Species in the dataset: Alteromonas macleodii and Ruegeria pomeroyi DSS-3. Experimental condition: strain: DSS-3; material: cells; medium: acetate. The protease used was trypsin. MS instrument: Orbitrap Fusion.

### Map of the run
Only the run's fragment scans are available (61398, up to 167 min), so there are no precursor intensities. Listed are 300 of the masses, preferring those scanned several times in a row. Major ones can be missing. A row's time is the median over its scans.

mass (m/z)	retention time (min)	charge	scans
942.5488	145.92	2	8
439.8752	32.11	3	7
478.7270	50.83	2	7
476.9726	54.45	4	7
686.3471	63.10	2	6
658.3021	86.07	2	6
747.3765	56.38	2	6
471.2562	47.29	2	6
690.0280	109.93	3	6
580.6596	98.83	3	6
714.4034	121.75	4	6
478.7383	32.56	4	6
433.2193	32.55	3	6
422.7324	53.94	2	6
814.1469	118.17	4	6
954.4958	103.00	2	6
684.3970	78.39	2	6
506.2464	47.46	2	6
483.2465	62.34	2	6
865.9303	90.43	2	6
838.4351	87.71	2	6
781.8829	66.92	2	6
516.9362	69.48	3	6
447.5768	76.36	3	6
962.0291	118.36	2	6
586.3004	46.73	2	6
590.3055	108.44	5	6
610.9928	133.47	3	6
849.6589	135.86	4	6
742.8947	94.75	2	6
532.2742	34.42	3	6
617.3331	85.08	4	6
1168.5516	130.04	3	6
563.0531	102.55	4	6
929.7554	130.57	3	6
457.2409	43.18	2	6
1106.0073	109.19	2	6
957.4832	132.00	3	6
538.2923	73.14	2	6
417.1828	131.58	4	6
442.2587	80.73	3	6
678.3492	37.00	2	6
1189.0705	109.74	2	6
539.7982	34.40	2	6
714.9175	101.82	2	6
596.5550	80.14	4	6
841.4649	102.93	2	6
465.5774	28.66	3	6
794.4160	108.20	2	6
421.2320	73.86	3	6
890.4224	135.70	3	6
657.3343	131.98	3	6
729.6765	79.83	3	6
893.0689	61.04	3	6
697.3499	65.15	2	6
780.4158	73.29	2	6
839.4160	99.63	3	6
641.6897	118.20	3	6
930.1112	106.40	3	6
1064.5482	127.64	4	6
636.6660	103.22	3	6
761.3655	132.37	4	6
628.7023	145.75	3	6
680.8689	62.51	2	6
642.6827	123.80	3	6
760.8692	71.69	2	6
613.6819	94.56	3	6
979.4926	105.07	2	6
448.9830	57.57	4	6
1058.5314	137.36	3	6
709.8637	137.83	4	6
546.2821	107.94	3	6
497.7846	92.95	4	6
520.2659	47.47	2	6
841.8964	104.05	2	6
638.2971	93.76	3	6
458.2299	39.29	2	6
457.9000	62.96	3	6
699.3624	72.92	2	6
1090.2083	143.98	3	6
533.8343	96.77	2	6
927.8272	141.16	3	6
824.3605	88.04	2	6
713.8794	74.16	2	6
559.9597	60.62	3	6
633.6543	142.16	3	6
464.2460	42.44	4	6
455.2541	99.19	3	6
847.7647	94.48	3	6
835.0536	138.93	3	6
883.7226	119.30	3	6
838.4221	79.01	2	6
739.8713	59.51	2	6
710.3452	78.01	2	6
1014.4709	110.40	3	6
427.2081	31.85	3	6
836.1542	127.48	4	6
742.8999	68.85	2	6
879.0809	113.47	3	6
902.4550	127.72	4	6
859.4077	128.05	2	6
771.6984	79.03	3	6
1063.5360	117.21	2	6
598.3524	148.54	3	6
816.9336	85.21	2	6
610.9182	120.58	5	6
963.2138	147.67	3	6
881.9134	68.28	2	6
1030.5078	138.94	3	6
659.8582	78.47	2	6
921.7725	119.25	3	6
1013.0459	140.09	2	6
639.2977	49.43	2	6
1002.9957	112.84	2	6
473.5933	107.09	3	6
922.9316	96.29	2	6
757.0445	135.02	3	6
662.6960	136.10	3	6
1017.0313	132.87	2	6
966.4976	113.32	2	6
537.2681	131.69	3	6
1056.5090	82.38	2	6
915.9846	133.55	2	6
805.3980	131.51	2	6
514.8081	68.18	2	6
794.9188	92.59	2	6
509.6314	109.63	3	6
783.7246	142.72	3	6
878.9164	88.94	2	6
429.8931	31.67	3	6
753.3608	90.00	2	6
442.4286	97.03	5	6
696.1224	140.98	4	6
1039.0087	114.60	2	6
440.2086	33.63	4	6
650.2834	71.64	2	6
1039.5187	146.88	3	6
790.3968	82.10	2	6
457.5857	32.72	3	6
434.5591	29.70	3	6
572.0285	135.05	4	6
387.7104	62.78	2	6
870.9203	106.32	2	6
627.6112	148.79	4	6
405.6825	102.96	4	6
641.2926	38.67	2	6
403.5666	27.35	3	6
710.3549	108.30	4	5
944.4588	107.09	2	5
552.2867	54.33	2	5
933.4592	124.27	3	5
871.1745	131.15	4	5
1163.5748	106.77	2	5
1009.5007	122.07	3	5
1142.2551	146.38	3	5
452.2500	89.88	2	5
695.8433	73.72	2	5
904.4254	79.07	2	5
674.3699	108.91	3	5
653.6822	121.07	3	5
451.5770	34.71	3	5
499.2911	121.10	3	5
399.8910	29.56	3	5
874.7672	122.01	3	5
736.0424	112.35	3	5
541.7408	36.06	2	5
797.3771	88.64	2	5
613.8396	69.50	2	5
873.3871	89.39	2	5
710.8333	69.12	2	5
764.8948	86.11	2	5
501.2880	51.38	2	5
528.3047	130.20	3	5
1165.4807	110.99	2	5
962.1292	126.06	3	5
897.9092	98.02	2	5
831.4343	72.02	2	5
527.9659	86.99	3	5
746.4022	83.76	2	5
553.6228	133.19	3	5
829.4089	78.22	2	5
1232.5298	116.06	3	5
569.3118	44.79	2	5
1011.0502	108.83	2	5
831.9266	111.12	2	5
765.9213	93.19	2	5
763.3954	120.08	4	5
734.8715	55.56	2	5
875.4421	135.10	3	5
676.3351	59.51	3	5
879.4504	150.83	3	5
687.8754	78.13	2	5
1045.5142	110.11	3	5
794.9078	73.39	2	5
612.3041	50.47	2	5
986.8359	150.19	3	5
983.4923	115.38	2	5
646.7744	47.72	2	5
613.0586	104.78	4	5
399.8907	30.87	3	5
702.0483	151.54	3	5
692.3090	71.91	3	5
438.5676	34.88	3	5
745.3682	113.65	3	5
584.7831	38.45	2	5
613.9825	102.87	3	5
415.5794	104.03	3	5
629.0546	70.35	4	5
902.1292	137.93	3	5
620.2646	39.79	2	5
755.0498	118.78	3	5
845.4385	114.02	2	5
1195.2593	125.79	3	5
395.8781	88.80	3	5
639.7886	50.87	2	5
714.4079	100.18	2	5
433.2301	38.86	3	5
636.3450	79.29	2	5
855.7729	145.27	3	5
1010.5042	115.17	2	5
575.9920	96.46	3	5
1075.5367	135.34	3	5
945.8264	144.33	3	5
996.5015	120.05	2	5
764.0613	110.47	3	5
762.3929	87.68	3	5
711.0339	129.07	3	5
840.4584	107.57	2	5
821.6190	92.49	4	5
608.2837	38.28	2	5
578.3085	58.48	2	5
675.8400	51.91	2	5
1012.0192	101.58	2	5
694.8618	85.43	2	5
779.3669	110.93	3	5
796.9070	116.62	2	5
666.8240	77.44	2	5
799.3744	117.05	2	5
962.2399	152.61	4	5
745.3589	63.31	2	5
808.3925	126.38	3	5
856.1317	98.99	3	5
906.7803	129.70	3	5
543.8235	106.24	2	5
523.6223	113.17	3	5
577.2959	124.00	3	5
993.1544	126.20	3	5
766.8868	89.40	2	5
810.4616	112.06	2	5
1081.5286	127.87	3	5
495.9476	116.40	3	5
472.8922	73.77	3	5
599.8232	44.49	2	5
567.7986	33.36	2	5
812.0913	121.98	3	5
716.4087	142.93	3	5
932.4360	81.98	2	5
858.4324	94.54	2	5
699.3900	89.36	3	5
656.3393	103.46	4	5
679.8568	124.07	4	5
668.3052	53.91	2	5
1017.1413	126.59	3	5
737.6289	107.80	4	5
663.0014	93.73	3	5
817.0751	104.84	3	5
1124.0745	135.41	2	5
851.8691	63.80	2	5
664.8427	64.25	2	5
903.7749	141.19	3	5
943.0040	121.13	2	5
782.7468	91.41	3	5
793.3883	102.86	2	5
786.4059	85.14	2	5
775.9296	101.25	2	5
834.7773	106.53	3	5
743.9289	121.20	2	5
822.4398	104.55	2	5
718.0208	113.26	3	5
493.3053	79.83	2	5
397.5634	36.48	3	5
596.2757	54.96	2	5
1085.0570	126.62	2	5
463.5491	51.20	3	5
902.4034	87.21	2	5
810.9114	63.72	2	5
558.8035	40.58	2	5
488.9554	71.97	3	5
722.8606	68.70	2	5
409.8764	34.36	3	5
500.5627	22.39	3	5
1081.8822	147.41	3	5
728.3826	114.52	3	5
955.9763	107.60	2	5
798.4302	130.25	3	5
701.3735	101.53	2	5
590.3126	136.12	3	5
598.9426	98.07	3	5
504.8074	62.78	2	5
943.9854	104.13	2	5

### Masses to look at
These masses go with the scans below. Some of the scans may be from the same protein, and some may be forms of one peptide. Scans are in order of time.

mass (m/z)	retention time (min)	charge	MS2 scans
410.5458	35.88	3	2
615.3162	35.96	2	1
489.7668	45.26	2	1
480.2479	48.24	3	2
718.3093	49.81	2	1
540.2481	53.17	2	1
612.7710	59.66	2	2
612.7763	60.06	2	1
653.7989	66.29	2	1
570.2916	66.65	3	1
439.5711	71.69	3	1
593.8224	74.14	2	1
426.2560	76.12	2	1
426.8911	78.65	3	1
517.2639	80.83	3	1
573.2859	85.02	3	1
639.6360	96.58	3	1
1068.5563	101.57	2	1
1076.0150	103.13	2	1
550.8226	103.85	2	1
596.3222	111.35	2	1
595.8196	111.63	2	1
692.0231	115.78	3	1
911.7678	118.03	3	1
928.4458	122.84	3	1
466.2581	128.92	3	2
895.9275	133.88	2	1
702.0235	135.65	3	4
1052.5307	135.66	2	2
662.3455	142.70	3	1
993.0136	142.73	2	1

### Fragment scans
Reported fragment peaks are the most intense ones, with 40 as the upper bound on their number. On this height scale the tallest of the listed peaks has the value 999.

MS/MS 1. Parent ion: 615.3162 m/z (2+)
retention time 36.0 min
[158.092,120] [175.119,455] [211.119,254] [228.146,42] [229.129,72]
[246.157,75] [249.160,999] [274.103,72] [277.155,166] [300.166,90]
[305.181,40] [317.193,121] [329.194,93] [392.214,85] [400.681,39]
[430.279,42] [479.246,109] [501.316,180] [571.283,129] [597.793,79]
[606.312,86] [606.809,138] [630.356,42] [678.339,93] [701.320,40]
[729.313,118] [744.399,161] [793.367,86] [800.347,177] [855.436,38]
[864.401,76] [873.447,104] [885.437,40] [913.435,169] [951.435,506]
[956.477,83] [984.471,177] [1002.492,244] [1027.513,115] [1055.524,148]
Leading candidate: AREENEALAAR
ID confidence: high
Annotation: 158.09 -> y1-NH3; 175.12 -> y1; 211.12 -> b2-NH3; 228.15 -> b2; 229.13 -> y2-NH3; 246.16 -> y2; 300.17 -> y3-NH3; 317.19 -> y3; 329.19 -> a3; 400.68 -> b7^2+; 430.28 -> y4; 501.32 -> y5; 571.28 -> y10-NH3^2+; 606.31 -> precursor-H2O^2+; 606.81 -> precursor-NH3^2+; 630.36 -> y6; 701.32 -> a6; 729.31 -> b6; 744.40 -> y7; 800.35 -> b7; 855.44 -> y8-H2O; 873.45 -> y8; 885.44 -> a8; 913.44 -> b8; 956.48 -> a9; 984.47 -> b9; 1002.49 -> y9; 1027.51 -> a10; 1055.52 -> b10
Probable second peptide in the scan: YISADAQSSSAK (2+, m/z 614.30): 277.16 -> b2; 305.18 -> y3; 392.21 -> y4; 479.25 -> y5; 678.34 -> y7; 793.37 -> y8; 864.40 -> y9; 951.44 -> y10

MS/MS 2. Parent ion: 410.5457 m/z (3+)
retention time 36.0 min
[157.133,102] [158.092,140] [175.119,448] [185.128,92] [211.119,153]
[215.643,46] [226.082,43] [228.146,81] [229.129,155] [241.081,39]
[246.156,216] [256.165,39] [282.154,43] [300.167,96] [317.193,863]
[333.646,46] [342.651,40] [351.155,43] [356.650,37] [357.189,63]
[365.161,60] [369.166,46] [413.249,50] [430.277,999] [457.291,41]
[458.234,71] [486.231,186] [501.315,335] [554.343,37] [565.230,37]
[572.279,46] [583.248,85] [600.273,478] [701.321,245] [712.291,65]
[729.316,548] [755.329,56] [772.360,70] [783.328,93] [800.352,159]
Same neutral mass as scan 1, in a different charge state and at about the same time. Recurring here: scan 1's b2, b6, b7, y1, y2, y3, y4 and y5.
Leading candidate: AREENEALAAR
ID confidence: high
Annotation: 157.13 -> internal-AL-CO; 158.09 -> y1-NH3; 175.12 -> y1; 185.13 -> internal-AL; 211.12 -> b2-NH3; 215.64 -> y4^2+; 228.15 -> b2; 229.13 -> y2-NH3; 246.16 -> y2; 256.17 -> internal-ALA; 300.17 -> y3-NH3; 317.19 -> y3; 356.65 -> b6-NH3^2+; 357.19 -> b3; 365.16 -> b6^2+; 413.25 -> y4-NH3; 430.28 -> y4; 458.23 -> a4; 486.23 -> b4; 501.32 -> y5; 572.28 -> a5; 583.25 -> b5-NH3; 600.27 -> b5; 701.32 -> a6; 712.29 -> b6-NH3; 729.32 -> b6; 772.36 -> a7; 783.33 -> b7-NH3; 800.35 -> b7

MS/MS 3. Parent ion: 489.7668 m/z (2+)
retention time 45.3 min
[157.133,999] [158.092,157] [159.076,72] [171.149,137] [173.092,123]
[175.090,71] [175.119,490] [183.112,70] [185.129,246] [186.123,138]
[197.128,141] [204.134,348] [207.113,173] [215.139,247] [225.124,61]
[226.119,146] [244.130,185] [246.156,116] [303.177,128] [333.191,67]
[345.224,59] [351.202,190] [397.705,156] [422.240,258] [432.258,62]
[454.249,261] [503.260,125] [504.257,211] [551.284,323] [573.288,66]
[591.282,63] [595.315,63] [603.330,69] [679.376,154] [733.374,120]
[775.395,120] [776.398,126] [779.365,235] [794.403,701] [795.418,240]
Leading candidate: ALDKEAFGK
ID confidence: high
Annotation: 157.13 -> a2; 185.13 -> b2; 186.12 -> y2-H2O; 204.13 -> y2; 244.13 -> internal-DK; 333.19 -> y3-H2O; 351.20 -> y3; 397.71 -> y7^2+; 422.24 -> y4; 454.25 -> y8^2+; 551.28 -> y5; 679.38 -> y6; 775.40 -> b7; 776.40 -> y7-H2O; 794.40 -> y7

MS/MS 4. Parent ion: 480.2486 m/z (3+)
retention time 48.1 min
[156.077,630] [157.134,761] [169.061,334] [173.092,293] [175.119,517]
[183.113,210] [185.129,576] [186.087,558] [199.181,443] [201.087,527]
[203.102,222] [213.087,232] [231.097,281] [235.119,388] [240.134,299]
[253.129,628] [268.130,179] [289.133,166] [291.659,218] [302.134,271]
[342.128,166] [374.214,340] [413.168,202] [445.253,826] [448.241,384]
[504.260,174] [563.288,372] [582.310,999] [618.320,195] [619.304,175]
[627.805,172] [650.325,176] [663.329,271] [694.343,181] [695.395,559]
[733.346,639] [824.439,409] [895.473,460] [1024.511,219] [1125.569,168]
Leading candidate: IAETEAELHAAQR
ID confidence: high
Annotation: 157.13 -> a2; 173.09 -> internal-AE-CO; 175.12 -> y1; 185.13 -> b2; 201.09 -> internal-AE; 203.10 -> internal-ET-CO; 213.09 -> internal-ET-H2O; 231.10 -> internal-ET; 291.66 -> y5^2+; 302.13 -> internal-AET; 374.21 -> y3; 445.25 -> y4; 448.24 -> y8^2+; 563.29 -> y10^2+; 582.31 -> y5; 627.81 -> y11^2+; 663.33 -> y12^2+; 695.40 -> y6; 824.44 -> y7; 895.47 -> y8; 1024.51 -> y9; 1125.57 -> y10

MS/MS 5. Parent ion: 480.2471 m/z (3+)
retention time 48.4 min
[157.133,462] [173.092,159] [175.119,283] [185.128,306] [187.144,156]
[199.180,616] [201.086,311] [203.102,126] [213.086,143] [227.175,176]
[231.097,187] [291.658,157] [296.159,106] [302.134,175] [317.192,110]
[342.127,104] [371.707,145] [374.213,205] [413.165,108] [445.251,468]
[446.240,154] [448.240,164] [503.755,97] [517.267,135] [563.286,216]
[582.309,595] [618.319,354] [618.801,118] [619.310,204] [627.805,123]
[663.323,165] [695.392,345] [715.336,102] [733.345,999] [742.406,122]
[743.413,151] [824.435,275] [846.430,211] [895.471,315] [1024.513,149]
The same precursor as scan 4 and at about the same time. Shared peaks include scan 4's y6, y7, y8, y8^2+, y9, y10^2+, y11^2+ and y12^2+.
Leading candidate: IAETEAELHAAQR
ID confidence: high
Annotation: 157.13 -> a2; 173.09 -> internal-AE-CO; 175.12 -> y1; 185.13 -> b2; 201.09 -> internal-AE; 203.10 -> internal-ET-CO; 213.09 -> internal-ET-H2O; 231.10 -> internal-ET; 291.66 -> y5^2+; 296.16 -> b3-H2O; 302.13 -> internal-AET; 374.21 -> y3; 445.25 -> y4; 448.24 -> y8^2+; 503.76 -> y9-H2O^2+; 563.29 -> y10^2+; 582.31 -> y5; 618.80 -> y11-H2O^2+; 627.81 -> y11^2+; 663.32 -> y12^2+; 695.39 -> y6; 824.44 -> y7; 895.47 -> y8; 1024.51 -> y9

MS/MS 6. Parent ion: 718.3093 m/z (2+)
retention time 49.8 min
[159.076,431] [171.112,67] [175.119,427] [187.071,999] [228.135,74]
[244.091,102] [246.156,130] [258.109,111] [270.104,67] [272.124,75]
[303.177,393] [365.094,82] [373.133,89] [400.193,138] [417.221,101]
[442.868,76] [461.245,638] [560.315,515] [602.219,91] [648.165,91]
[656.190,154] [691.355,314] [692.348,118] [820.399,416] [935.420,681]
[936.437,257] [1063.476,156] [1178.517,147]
Leading candidate: DAADQDEMVSQAR
ID confidence: high
Annotation: 159.08 -> a2; 175.12 -> y1; 187.07 -> b2; 244.09 -> internal-DQ; 246.16 -> y2; 258.11 -> b3; 373.13 -> b4; 461.25 -> y4; 560.32 -> y5; 691.36 -> y6; 820.40 -> y7; 935.42 -> y8; 1063.48 -> y9; 1178.52 -> y10

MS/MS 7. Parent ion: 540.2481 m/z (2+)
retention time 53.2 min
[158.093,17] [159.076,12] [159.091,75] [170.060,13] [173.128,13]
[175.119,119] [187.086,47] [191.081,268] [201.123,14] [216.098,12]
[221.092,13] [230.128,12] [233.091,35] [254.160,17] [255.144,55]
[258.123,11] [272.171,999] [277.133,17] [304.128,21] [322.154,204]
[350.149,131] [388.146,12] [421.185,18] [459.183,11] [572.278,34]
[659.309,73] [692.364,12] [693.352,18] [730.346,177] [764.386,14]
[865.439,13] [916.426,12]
Leading candidate: YWASGAGDPR
ID confidence: high
Annotation: 158.09 -> y1-NH3; 159.08 -> internal-AS; 159.09 -> imm(W); 175.12 -> y1; 216.10 -> internal-ASG; 230.13 -> internal-WA-CO; 254.16 -> y2-H2O; 255.14 -> y2-NH3; 258.12 -> internal-WA; 272.17 -> y2; 322.15 -> a2; 350.15 -> b2; 421.19 -> b3; 572.28 -> y6; 659.31 -> y7; 730.35 -> y8; 916.43 -> y9

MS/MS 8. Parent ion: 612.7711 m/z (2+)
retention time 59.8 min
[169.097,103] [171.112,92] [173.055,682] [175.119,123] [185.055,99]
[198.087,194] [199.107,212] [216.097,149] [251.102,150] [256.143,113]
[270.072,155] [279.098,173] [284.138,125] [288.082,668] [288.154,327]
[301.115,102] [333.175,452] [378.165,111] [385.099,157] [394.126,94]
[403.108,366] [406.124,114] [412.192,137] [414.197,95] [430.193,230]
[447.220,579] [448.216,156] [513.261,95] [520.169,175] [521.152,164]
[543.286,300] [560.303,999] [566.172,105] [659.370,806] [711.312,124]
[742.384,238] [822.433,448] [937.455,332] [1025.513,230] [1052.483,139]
Leading candidate: DGDDYVLNGEK
ID confidence: high
Annotation: 173.06 -> b2; 251.10 -> internal-DY-CO; 270.07 -> b3-H2O; 279.10 -> internal-DY; 288.08 -> b3; 301.12 -> internal-NGE; 333.18 -> y3; 378.17 -> internal-DYV; 385.10 -> b4-H2O; 394.13 -> internal-DDY; 403.11 -> b4; 414.20 -> internal-LNGE; 430.19 -> y4-NH3; 447.22 -> y4; 560.30 -> y5; 566.17 -> b5; 659.37 -> y6; 822.43 -> y7; 937.46 -> y8; 1052.48 -> y9

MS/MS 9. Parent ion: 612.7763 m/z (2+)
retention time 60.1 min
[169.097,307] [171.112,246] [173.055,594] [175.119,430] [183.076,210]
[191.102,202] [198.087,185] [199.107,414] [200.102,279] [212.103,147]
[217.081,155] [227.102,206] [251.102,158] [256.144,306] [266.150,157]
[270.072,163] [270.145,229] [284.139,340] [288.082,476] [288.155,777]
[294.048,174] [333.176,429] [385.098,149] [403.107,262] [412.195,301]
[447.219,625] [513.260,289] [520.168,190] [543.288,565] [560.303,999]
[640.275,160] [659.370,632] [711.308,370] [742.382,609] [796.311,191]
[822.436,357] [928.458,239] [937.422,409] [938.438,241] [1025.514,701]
The same precursor as scan 8 and at about the same time. Shared peaks include scan 8's b2, b3, b4, y3, y4, y5, y6 and y7.
Leading candidate: DGDDYVLNGEK
ID confidence: fairly high
Annotation: 173.06 -> b2; 270.07 -> b3-H2O; 288.08 -> b3; 333.18 -> y3; 385.10 -> b4-H2O; 403.11 -> b4; 447.22 -> y4; 560.30 -> y5; 659.37 -> y6; 822.44 -> y7

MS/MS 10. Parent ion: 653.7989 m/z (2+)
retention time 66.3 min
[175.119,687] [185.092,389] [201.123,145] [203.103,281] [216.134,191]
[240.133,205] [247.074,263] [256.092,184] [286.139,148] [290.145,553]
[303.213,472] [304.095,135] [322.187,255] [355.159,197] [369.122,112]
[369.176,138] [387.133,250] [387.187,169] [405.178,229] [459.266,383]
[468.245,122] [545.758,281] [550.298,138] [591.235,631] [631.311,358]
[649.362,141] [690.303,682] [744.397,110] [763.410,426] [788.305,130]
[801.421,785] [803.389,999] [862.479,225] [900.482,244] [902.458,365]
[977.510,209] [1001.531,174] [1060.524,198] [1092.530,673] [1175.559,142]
Leading candidate: MDGTVLVADDDR
ID confidence: high
Annotation: 175.12 -> y1; 201.12 -> internal-TV; 247.07 -> b2; 286.14 -> internal-VAD; 290.15 -> y2; 304.10 -> b3; 387.13 -> b4-H2O; 591.24 -> y5; 690.30 -> y6; 803.39 -> y7; 902.46 -> y8; 1060.52 -> y10; 1175.56 -> y11
Probable second peptide in the scan: TTTTVGLGDGLNR (2+, m/z 652.84): 203.10 -> b2; 459.27 -> y4; 631.31 -> y6; 744.40 -> y7; 801.42 -> y8; 1001.53 -> y10

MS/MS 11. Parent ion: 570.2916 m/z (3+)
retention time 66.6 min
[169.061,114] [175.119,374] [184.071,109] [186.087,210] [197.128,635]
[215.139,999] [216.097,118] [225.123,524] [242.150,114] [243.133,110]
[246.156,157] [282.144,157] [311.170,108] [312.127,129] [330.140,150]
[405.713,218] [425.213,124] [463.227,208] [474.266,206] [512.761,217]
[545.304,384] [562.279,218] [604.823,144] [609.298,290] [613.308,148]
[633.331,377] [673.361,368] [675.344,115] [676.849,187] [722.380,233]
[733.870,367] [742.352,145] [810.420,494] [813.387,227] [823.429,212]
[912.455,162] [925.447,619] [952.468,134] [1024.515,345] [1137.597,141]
Leading candidate: ELGGSGALVDHQAGLER
ID confidence: high
Annotation: 175.12 -> y1; 215.14 -> a2; 216.10 -> internal-SGA; 225.12 -> b2-H2O; 242.15 -> internal-GAL; 243.13 -> b2; 282.14 -> b3-H2O; 405.71 -> y7^2+; 463.23 -> y8^2+; 474.27 -> y4; 512.76 -> y9^2+; 545.30 -> y5; 604.82 -> y11^2+; 609.30 -> b13-H2O^2+; 633.33 -> y12^2+; 673.36 -> y6; 676.85 -> y13^2+; 733.87 -> y15^2+; 810.42 -> y7; 925.45 -> y8; 1024.52 -> y9; 1137.60 -> y10
Probable second peptide in the scan: QTVAEFYQR (2+, m/z 571.28): 613.31 -> y4; 742.35 -> y5; 813.39 -> y6; 912.46 -> y7

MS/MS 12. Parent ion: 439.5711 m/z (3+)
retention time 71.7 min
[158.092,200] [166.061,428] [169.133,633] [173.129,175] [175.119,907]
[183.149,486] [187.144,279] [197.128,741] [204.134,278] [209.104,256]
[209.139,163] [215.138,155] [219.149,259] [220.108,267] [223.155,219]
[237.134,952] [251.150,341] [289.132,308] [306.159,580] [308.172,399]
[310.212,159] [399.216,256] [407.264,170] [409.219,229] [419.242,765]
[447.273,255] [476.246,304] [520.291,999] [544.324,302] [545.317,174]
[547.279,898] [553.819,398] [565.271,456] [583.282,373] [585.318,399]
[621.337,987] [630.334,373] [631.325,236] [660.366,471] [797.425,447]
Leading candidate: VHATSSLTTLMR
ID confidence: high
Annotation: 158.09 -> y1-NH3; 175.12 -> y1; 187.14 -> internal-LT-CO; 197.13 -> internal-LT-H2O; 209.10 -> internal-HA; 209.14 -> a2; 215.14 -> internal-LT; 237.13 -> b2; 289.13 -> y2-NH3; 306.16 -> y2; 308.17 -> b3; 409.22 -> b4; 419.24 -> y3; 520.29 -> y4; 565.27 -> b6-H2O; 583.28 -> b6; 621.34 -> y5
Probable second peptide in the scan: LPPVIHIAGTNGK (3+, m/z 439.59): 204.13 -> y2; 407.26 -> b4; 476.25 -> y5; 547.28 -> y6; 660.37 -> y7; 797.43 -> y8

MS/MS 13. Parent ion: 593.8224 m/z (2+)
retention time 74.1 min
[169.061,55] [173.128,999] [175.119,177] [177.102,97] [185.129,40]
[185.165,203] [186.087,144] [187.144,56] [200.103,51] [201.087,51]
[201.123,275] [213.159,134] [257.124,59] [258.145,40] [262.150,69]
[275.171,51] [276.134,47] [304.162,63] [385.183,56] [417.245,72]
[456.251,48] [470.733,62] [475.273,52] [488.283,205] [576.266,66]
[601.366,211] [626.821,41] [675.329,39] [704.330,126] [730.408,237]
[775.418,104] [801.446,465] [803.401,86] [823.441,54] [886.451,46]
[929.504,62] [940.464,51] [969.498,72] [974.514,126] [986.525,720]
Leading candidate: SIGQAEIALER
ID confidence: high
Annotation: 173.13 -> a2; 175.12 -> y1; 185.13 -> internal-IA; 186.09 -> internal-GQ; 200.10 -> internal-QA; 201.09 -> internal-AE; 201.12 -> b2; 257.12 -> internal-GQA; 258.15 -> b3; 304.16 -> y2; 417.25 -> y3; 456.25 -> y8-H2O^2+; 488.28 -> y4; 601.37 -> y5; 730.41 -> y6; 801.45 -> y7; 929.50 -> y8; 969.50 -> y9-NH3; 986.53 -> y9

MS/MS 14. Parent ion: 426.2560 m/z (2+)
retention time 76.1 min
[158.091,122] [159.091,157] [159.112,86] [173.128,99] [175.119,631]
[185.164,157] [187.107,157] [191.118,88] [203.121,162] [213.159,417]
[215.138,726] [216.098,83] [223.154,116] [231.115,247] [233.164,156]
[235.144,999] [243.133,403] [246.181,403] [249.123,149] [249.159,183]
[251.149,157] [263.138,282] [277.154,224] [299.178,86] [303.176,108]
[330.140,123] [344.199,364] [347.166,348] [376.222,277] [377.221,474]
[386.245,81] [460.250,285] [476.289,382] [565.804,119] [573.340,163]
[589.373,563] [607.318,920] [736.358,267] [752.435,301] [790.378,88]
Leading candidate: VYIVMVK
ID confidence: high
Annotation: 235.14 -> a2; 246.18 -> y2; 263.14 -> b2; 344.20 -> internal-IVM; 376.22 -> b3; 377.22 -> y3; 476.29 -> y4; 589.37 -> y5; 752.44 -> y6
Probable second peptide in the scan: LEFLGDR (2+, m/z 425.23): 175.12 -> y1; 243.13 -> b2; 347.17 -> y3; 460.25 -> y4; 607.32 -> y5; 736.36 -> y6

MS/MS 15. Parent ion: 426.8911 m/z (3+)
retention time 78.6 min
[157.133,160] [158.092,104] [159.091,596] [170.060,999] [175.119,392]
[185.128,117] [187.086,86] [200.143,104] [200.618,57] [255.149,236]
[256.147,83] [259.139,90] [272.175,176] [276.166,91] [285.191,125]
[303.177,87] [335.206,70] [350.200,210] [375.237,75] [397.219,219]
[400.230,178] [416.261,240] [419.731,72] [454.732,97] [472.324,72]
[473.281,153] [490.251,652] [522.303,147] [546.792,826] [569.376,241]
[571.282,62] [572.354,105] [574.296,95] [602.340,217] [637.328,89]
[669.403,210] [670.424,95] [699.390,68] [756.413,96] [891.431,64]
Leading candidate: WLADRDFVTR
ID confidence: high
Annotation: 157.13 -> internal-LA-CO; 158.09 -> y1-NH3; 159.09 -> imm(W); 175.12 -> y1; 185.13 -> internal-LA; 259.14 -> y2-NH3; 272.18 -> a2; 276.17 -> y2; 375.24 -> y3; 397.22 -> y6^2+; 454.73 -> y7^2+; 490.25 -> y8^2+; 522.30 -> y4; 546.79 -> y9^2+; 637.33 -> y5; 891.43 -> y7-NH3

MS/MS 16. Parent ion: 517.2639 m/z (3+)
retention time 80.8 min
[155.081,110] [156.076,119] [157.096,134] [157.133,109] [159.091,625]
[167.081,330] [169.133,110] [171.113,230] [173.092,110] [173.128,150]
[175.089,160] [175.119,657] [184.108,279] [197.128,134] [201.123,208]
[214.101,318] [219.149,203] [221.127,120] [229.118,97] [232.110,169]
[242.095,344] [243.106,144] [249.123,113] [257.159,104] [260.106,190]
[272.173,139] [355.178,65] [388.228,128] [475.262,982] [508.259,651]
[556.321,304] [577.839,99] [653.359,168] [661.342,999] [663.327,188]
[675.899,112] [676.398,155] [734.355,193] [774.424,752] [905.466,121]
Leading candidate: unassigned

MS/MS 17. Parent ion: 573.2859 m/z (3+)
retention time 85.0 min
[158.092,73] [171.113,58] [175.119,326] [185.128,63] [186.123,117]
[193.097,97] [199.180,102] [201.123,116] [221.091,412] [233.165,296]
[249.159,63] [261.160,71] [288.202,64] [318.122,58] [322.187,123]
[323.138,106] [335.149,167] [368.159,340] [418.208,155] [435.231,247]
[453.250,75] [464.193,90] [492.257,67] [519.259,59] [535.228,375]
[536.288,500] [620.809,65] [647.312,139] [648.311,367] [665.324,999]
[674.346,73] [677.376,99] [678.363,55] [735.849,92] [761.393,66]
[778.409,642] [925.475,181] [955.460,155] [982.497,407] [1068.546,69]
Leading candidate: LAHLGANYDIIAEC[Carbamidomethyl]R selected as M+2
ID confidence: fairly high
Annotation: 158.09 -> y1-NH3; 175.12 -> y1; 185.13 -> b2; 318.12 -> y2-NH3; 322.19 -> b3; 335.15 -> y2; 464.19 -> y3; 535.23 -> y4; 648.31 -> y5; 677.38 -> b7; 761.39 -> y6; 955.46 -> b9; 1068.55 -> b10

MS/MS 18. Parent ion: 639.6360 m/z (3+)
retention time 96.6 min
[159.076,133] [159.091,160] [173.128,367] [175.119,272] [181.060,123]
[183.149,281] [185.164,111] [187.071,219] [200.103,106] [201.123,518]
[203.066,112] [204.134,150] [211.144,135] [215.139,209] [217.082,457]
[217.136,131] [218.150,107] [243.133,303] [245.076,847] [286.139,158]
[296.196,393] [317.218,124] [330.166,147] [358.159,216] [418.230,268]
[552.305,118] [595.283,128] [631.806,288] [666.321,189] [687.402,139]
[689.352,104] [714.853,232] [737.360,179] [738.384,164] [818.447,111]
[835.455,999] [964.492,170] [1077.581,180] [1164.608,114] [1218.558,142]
Leading candidate: DEIMPLEEEYHAEIAK
ID confidence: fairly high
Annotation: 201.12 -> y2-NH3; 217.08 -> a2; 218.15 -> y2; 245.08 -> b2; 330.17 -> a3; 358.16 -> b3; 666.32 -> y11^2+; 714.85 -> y12^2+; 1218.56 -> y10

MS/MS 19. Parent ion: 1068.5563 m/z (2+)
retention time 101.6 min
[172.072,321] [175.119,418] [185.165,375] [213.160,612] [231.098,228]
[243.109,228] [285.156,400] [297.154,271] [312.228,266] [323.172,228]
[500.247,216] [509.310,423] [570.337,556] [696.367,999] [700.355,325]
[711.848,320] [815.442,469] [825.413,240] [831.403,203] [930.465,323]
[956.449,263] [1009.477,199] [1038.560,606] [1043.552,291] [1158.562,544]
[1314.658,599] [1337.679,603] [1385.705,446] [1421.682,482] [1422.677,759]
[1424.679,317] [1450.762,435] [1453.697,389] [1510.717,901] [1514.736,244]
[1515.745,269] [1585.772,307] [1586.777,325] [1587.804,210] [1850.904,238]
Leading candidate: TEVEQVLGNQPELEPALGGR
ID confidence: fairly high
Annotation: 175.12 -> y1; 231.10 -> b2; 570.34 -> y6; 1038.56 -> y10; 1337.68 -> y13; 1450.76 -> y14

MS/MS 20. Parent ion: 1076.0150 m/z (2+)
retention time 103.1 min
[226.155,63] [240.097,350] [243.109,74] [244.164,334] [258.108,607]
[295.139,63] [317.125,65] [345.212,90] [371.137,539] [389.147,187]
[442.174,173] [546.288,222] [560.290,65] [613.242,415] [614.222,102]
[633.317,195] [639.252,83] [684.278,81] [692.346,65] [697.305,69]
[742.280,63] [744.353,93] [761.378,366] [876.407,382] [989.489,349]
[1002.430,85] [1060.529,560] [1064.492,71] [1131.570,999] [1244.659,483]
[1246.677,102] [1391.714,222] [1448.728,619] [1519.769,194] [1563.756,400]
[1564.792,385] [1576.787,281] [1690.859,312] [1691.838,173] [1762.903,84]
Leading candidate: no confident match
Some peaks fit a peptide that may have been co-isolated: EQMANGAGFIAALDQSGGSTPK (2+, m/z 1075.51): 244.16 -> y2; 258.11 -> b2; 345.21 -> y3; 389.15 -> b3; 546.29 -> y6; 633.32 -> y7; 761.38 -> y8; 876.41 -> y9; 989.49 -> y10; 1060.53 -> y11; 1131.57 -> y12; 1391.71 -> y14; 1519.77 -> y16; 1576.79 -> y17

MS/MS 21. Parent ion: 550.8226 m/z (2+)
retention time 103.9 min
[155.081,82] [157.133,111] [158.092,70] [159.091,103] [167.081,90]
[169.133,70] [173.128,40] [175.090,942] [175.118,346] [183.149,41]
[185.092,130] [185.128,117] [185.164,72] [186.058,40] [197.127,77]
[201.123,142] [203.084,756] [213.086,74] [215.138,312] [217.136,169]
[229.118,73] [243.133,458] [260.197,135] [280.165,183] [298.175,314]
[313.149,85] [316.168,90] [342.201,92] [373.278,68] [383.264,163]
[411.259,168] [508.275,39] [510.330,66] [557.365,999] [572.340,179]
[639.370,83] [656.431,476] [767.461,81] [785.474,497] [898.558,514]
Leading candidate: AMLEVPSLIK
ID confidence: high
Annotation: 167.08 -> internal-PS-H2O; 169.13 -> internal-VP-CO; 173.13 -> internal-SL-CO; 175.09 -> a2; 185.09 -> internal-PS; 197.13 -> internal-VP; 201.12 -> internal-SL; 203.08 -> b2; 215.14 -> internal-LE-CO; 229.12 -> internal-EV; 243.13 -> internal-LE; 260.20 -> y2; 280.17 -> internal-PSL-H2O; 298.18 -> internal-PSL; 316.17 -> b3; 342.20 -> internal-LEV; 373.28 -> y3; 411.26 -> internal-PSLI; 557.37 -> y5; 656.43 -> y6; 767.46 -> y7-H2O; 785.47 -> y7; 898.56 -> y8

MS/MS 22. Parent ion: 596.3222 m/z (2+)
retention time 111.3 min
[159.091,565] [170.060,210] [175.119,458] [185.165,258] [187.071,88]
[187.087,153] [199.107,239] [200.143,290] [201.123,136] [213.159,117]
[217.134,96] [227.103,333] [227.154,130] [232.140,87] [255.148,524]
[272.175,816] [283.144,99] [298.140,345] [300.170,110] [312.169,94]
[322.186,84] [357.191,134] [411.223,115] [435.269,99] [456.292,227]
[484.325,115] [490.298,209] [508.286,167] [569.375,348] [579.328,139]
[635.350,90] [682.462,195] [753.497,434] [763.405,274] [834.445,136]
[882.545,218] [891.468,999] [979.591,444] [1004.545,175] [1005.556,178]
Leading candidate: WLGAGAAELFR selected as M+1
ID confidence: high
Annotation: 159.09 -> imm(W); 175.12 -> y1; 272.18 -> a2; 300.17 -> b2; 322.19 -> y2; 357.19 -> b3; 435.27 -> y3; 635.35 -> y5; 763.41 -> y7; 834.45 -> y8; 891.47 -> y9; 1004.55 -> y10; 1005.56 -> y10 M+1

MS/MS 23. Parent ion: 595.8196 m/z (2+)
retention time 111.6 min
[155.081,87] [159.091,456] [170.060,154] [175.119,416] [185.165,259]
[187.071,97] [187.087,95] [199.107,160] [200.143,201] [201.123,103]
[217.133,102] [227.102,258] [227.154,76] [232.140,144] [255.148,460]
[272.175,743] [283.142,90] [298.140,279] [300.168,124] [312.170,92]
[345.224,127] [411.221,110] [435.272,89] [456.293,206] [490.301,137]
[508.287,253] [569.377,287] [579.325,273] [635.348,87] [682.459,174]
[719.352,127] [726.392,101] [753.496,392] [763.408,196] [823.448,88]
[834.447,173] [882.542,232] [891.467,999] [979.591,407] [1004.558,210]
Leading candidate: WLGAGAAELFR
ID confidence: high
Annotation: 159.09 -> imm(W); 175.12 -> y1; 272.18 -> a2; 300.17 -> b2; 435.27 -> y3; 635.35 -> y5; 763.41 -> y7; 834.45 -> y8; 891.47 -> y9; 1004.56 -> y10

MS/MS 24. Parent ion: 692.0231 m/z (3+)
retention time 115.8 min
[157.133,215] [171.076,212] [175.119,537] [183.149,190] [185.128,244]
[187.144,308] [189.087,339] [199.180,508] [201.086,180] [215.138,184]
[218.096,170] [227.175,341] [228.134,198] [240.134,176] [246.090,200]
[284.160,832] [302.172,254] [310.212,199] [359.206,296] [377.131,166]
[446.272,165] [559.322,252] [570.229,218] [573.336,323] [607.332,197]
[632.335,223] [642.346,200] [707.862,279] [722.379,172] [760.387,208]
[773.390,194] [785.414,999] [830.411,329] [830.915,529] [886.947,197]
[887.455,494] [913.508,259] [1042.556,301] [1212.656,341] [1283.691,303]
Leading candidate: STLINMMAGLEKPDEGVIR
ID confidence: fairly high
Annotation: 171.08 -> b2-H2O; 175.12 -> y1; 187.14 -> internal-TL-CO; 189.09 -> b2; 199.18 -> internal-LI-CO; 215.14 -> internal-TL; 218.10 -> internal-NM-CO; 227.18 -> internal-LI; 228.13 -> internal-IN; 246.09 -> internal-NM; 284.16 -> b3-H2O; 302.17 -> b3; 377.13 -> internal-NMM; 573.34 -> y5; 642.35 -> y12^2+; 773.39 -> y14^2+; 785.41 -> y7; 830.41 -> y15^2+; 830.92 -> y15^2+ M+1; 886.95 -> y16^2+; 913.51 -> y8; 1042.56 -> y9; 1212.66 -> y11; 1283.69 -> y12

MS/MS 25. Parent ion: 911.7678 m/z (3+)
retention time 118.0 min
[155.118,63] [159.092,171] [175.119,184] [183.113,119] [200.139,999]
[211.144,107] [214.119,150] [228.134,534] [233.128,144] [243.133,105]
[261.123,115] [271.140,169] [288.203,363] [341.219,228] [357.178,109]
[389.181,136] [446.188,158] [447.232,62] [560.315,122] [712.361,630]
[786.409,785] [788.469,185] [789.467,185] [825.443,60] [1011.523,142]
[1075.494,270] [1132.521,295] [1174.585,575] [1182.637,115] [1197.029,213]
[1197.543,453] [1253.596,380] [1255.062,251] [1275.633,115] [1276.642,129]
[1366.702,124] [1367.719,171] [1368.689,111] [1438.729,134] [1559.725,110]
Leading candidate: no confident match

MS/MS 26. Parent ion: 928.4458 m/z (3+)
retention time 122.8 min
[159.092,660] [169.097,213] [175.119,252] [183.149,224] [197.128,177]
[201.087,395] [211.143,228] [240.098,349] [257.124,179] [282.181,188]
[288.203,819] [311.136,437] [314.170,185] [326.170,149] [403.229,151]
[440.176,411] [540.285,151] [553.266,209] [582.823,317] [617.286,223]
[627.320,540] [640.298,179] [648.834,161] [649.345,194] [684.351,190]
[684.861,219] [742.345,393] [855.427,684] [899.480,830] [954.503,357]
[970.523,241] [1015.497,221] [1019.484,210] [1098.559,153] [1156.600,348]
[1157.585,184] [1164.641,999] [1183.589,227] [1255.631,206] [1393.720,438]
Leading candidate: QQAELFDEVSGWGGDPLVIDSHDIR
ID confidence: fairly high
Annotation: 159.09 -> imm(W); 175.12 -> y1; 183.15 -> internal-PL-CO; 201.09 -> internal-AE; 211.14 -> internal-PL; 240.10 -> b2-NH3; 257.12 -> b2; 288.20 -> y2; 311.14 -> b3-NH3; 314.17 -> y5^2+; 326.17 -> internal-DPL; 403.23 -> y3; 440.18 -> b4-NH3; 540.29 -> y4; 553.27 -> b5-NH3; 582.82 -> y10^2+; 627.32 -> y5; 742.35 -> y6; 855.43 -> y7; 954.50 -> y8; 1164.64 -> y10; 1393.72 -> y13

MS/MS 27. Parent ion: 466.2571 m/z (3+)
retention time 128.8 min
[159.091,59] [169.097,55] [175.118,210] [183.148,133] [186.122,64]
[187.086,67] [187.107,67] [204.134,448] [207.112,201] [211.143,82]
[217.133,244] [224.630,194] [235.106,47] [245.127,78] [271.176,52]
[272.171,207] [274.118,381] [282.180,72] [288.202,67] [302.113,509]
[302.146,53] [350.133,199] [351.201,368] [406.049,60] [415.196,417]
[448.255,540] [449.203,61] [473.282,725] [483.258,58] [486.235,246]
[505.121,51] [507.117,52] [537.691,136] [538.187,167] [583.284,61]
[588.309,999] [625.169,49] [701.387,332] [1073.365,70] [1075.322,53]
Leading candidate: DWLAPLLDGQIR
ID confidence: high
Annotation: 159.09 -> imm(W); 169.10 -> internal-AP; 175.12 -> y1; 183.15 -> internal-PL-CO; 211.14 -> internal-PL; 271.18 -> y2-NH3; 274.12 -> a2; 282.18 -> internal-LAP; 288.20 -> y2; 302.11 -> b2; 351.20 -> y6^2+; 415.20 -> b3; 473.28 -> y4; 486.24 -> b4; 583.28 -> b5; 588.31 -> y5; 701.39 -> y6

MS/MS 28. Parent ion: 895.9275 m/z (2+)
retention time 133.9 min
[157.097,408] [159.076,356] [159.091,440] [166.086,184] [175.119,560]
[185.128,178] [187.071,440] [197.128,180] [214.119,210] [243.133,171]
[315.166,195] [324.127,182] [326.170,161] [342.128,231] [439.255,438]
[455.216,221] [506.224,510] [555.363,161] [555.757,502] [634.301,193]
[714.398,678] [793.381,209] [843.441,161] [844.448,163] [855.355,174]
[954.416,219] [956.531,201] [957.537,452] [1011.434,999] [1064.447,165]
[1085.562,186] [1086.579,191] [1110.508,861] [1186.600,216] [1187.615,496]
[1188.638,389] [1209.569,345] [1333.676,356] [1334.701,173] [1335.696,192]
Leading candidate: no peptide assigned

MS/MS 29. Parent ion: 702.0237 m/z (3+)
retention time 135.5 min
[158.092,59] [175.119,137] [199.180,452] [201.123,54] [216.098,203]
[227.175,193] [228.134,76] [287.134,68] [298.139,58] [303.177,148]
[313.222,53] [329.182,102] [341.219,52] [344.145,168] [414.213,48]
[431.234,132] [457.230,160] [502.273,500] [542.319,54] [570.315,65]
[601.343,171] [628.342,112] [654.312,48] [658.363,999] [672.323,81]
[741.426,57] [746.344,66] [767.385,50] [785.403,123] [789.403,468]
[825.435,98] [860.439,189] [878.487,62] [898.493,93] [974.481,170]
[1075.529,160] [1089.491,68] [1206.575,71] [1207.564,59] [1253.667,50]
Leading candidate: ILDDISQLMTNAMGVAQGAR
ID confidence: high
Annotation: 158.09 -> y1-NH3; 175.12 -> y1; 199.18 -> a2; 201.12 -> internal-IS; 216.10 -> internal-SQ; 227.18 -> b2; 228.13 -> internal-GVA; 287.13 -> internal-TNA; 303.18 -> y3; 329.18 -> internal-ISQ; 344.15 -> internal-LDD; 414.21 -> y4-NH3; 431.23 -> y4; 457.23 -> b4; 502.27 -> y5; 542.32 -> a5; 570.32 -> b5; 601.34 -> y6; 658.36 -> y7; 785.40 -> b7; 789.40 -> y8; 860.44 -> y9; 898.49 -> b8; 974.48 -> y10; 1075.53 -> y11; 1206.58 -> y12

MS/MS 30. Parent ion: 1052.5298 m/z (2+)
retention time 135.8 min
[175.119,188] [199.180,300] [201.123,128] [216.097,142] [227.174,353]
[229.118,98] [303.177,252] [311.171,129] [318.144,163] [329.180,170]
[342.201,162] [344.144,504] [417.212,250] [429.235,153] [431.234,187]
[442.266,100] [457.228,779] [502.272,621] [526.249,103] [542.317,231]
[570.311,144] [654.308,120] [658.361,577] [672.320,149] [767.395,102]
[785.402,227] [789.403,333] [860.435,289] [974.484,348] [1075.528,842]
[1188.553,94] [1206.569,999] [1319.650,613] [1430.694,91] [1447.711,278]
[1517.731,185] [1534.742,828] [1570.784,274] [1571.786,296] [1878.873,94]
Same neutral mass as scan 29, at another charge and at about the same time. The peaks in common include that scan's y4, y5, y7, y8, y9, y10, y11 and y12.
Leading candidate: ILDDISQLMTNAMGVAQGAR
ID confidence: high
Annotation: 175.12 -> y1; 199.18 -> a2; 201.12 -> internal-IS; 216.10 -> internal-SQ; 227.17 -> b2; 229.12 -> internal-LD; 303.18 -> y3; 311.17 -> internal-ISQ-H2O; 329.18 -> internal-ISQ; 342.20 -> b3; 344.14 -> internal-LDD; 429.24 -> a4; 431.23 -> y4; 442.27 -> internal-ISQL; 457.23 -> b4; 502.27 -> y5; 542.32 -> a5; 570.31 -> b5; 658.36 -> y7; 767.40 -> b7-H2O; 785.40 -> b7; 789.40 -> y8; 860.44 -> y9; 974.48 -> y10; 1075.53 -> y11; 1188.55 -> y12-H2O; 1206.57 -> y12; 1319.65 -> y13; 1430.69 -> y14-NH3; 1447.71 -> y14; 1534.74 -> y15

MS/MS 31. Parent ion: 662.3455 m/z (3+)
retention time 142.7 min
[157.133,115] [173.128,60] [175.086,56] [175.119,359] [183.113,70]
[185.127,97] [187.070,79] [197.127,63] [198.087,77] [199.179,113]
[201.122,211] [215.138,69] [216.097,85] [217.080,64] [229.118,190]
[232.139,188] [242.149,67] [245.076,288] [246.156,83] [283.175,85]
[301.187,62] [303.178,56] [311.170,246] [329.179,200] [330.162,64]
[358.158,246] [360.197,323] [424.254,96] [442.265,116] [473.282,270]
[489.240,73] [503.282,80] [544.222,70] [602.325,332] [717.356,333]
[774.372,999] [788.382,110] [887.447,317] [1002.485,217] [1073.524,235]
Leading candidate: GGTLLIDEIADIGDELQGR
ID confidence: high
Annotation: 157.13 -> internal-IA-CO; 175.12 -> y1; 185.13 -> internal-IA; 187.07 -> internal-AD; 197.13 -> internal-TL-H2O; 198.09 -> b3-H2O; 201.12 -> internal-ID-CO; 215.14 -> internal-TL; 216.10 -> b3; 217.08 -> internal-DE-CO; 229.12 -> internal-ID; 232.14 -> y2; 242.15 -> internal-LQ; 245.08 -> internal-DE; 301.19 -> a4; 311.17 -> b4-H2O; 329.18 -> b4; 358.16 -> internal-IDE; 360.20 -> y3; 424.25 -> b5-H2O; 442.27 -> b5; 473.28 -> y4; 602.33 -> y5; 717.36 -> y6; 774.37 -> y7; 887.45 -> y8; 1002.49 -> y9; 1073.52 -> y10

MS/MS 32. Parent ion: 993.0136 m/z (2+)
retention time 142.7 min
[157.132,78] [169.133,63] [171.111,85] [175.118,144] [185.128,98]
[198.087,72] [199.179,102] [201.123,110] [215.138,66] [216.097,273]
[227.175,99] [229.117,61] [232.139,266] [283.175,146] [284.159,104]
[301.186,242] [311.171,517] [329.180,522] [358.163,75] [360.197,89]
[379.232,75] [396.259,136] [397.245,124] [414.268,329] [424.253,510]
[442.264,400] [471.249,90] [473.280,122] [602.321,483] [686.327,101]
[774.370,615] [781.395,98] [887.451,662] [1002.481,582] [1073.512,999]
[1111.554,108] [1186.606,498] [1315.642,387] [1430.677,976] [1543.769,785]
The same neutral mass as scan 31, in a different charge state and at about the same time. Shared peaks include scan 31's y2, y3, y4, y5, y7, y8, y9 and y10.
Leading candidate: GGTLLIDEIADIGDELQGR
ID confidence: high
Annotation: 157.13 -> internal-IA-CO; 171.11 -> internal-IG; 175.12 -> y1; 185.13 -> internal-IA; 198.09 -> b3-H2O; 199.18 -> internal-LL-CO; 201.12 -> internal-ID-CO; 215.14 -> internal-TL; 216.10 -> b3; 227.18 -> internal-LL; 229.12 -> internal-ID; 232.14 -> y2; 301.19 -> a4; 311.17 -> b4-H2O; 329.18 -> b4; 360.20 -> y3; 414.27 -> a5; 424.25 -> b5-H2O; 442.26 -> b5; 473.28 -> y4; 602.32 -> y5; 774.37 -> y7; 887.45 -> y8; 1002.48 -> y9; 1073.51 -> y10; 1186.61 -> y11; 1315.64 -> y12; 1430.68 -> y13

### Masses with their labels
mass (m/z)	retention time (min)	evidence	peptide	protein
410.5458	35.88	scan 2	AREENEALAAR	Pyrroline-5-carboxylate reductase (Q5LUZ3)
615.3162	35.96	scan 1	AREENEALAAR	Pyrroline-5-carboxylate reductase (Q5LUZ3)
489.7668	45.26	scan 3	ALDKEAFGK	Acyl-CoA dehydrogenase family protein (Q5LV23)
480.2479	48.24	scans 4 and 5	IAETEAELHAAQR	L-ornithine N(alpha)-acyltransferase (Q5LRZ0)
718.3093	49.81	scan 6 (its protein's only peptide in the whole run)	DAADQDEMVSQAR	thiD (rests on one peptide)
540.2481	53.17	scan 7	YWASGAGDPR	Acyl-CoA dehydrogenase family protein (Q5LV23)
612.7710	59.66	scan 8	DGDDYVLNGEK	Acyl-CoA dehydrogenase family protein (Q5LV23)
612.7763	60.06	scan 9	DGDDYVLNGEK	Acyl-CoA dehydrogenase family protein (Q5LV23)
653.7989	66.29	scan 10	MDGTVLVADDDR	ntrC
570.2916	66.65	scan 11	ELGGSGALVDHQAGLER	L-ornithine N(alpha)-acyltransferase (Q5LRZ0)
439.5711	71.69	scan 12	VHATSSLTTLMR	ntrC
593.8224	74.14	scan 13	SIGQAEIALER	Acyl-CoA dehydrogenase family protein (Q5LV23)
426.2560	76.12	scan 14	VYIVMVK	Acyl-CoA dehydrogenase family protein (Q5LV23)
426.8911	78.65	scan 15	WLADRDFVTR	Pyrroline-5-carboxylate reductase (Q5LUZ3)
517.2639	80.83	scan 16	unassigned	-
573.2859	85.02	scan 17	LAHLGANYDIIAEC[Carbamidomethyl]R selected as M+2	Acyl-CoA dehydrogenase family protein (Q5LV23)
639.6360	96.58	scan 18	DEIMPLEEEYHAEIAK	Acyl-CoA dehydrogenase family protein (Q5LV23)
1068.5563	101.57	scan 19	TEVEQVLGNQPELEPALGGR	ntrC
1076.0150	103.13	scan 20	unassigned	-
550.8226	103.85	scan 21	AMLEVPSLIK	L-ornithine N(alpha)-acyltransferase (Q5LRZ0)
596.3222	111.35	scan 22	WLGAGAAELFR selected as M+1	ntrC
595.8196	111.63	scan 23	WLGAGAAELFR	ntrC
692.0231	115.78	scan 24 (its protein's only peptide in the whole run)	STLINMMAGLEKPDEGVIR	kpsT (rests on one peptide)
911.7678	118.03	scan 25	unassigned	-
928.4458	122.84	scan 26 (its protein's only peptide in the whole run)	QQAELFDEVSGWGGDPLVIDSHDIR	Branched-chain amino acid aminotransferase (Q5LWG6) (rests on one peptide)
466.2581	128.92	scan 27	DWLAPLLDGQIR	Acyl-CoA dehydrogenase family protein (Q5LV23)
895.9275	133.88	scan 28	unassigned	-
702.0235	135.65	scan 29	ILDDISQLMTNAMGVAQGAR	Pyrroline-5-carboxylate reductase (Q5LUZ3)
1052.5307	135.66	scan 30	ILDDISQLMTNAMGVAQGAR	Pyrroline-5-carboxylate reductase (Q5LUZ3)
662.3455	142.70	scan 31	GGTLLIDEIADIGDELQGR	ntrC
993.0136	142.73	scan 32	GGTLLIDEIADIGDELQGR	ntrC

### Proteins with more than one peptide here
- Scans 1, 2, 15, 29 and 30: 3 peptides of Pyrroline-5-carboxylate reductase (SPO0909, Q5LUZ3). These scans cover residues 7-26, 40-49 and 62-72 of its 82 residues.
- Scans 3, 7, 8, 9, 13, 14, 17, 18 and 27: 8 peptides of Acyl-CoA dehydrogenase family protein (SPO0879, Q5LV23). These scans cover residues 24-39, 125-136, 161-181, 184-190, 273-283, 288-296 and 298-312 of its 411 residues.
- Scans 4, 5, 11 and 21: 3 peptides of L-ornithine N(alpha)-acyltransferase (SPO1980, Q5LRZ0). These scans cover residues 12-24, 33-49 and 198-207 of its 251 residues.
- Scans 10, 12, 19, 22, 23, 31 and 32: 5 peptides of DNA-binding transcriptional regulator NtrC (ntrC, Q5LRN8). These scans cover residues 1-12, 29-40, 217-235, 312-322 and 352-371 of its 457 residues.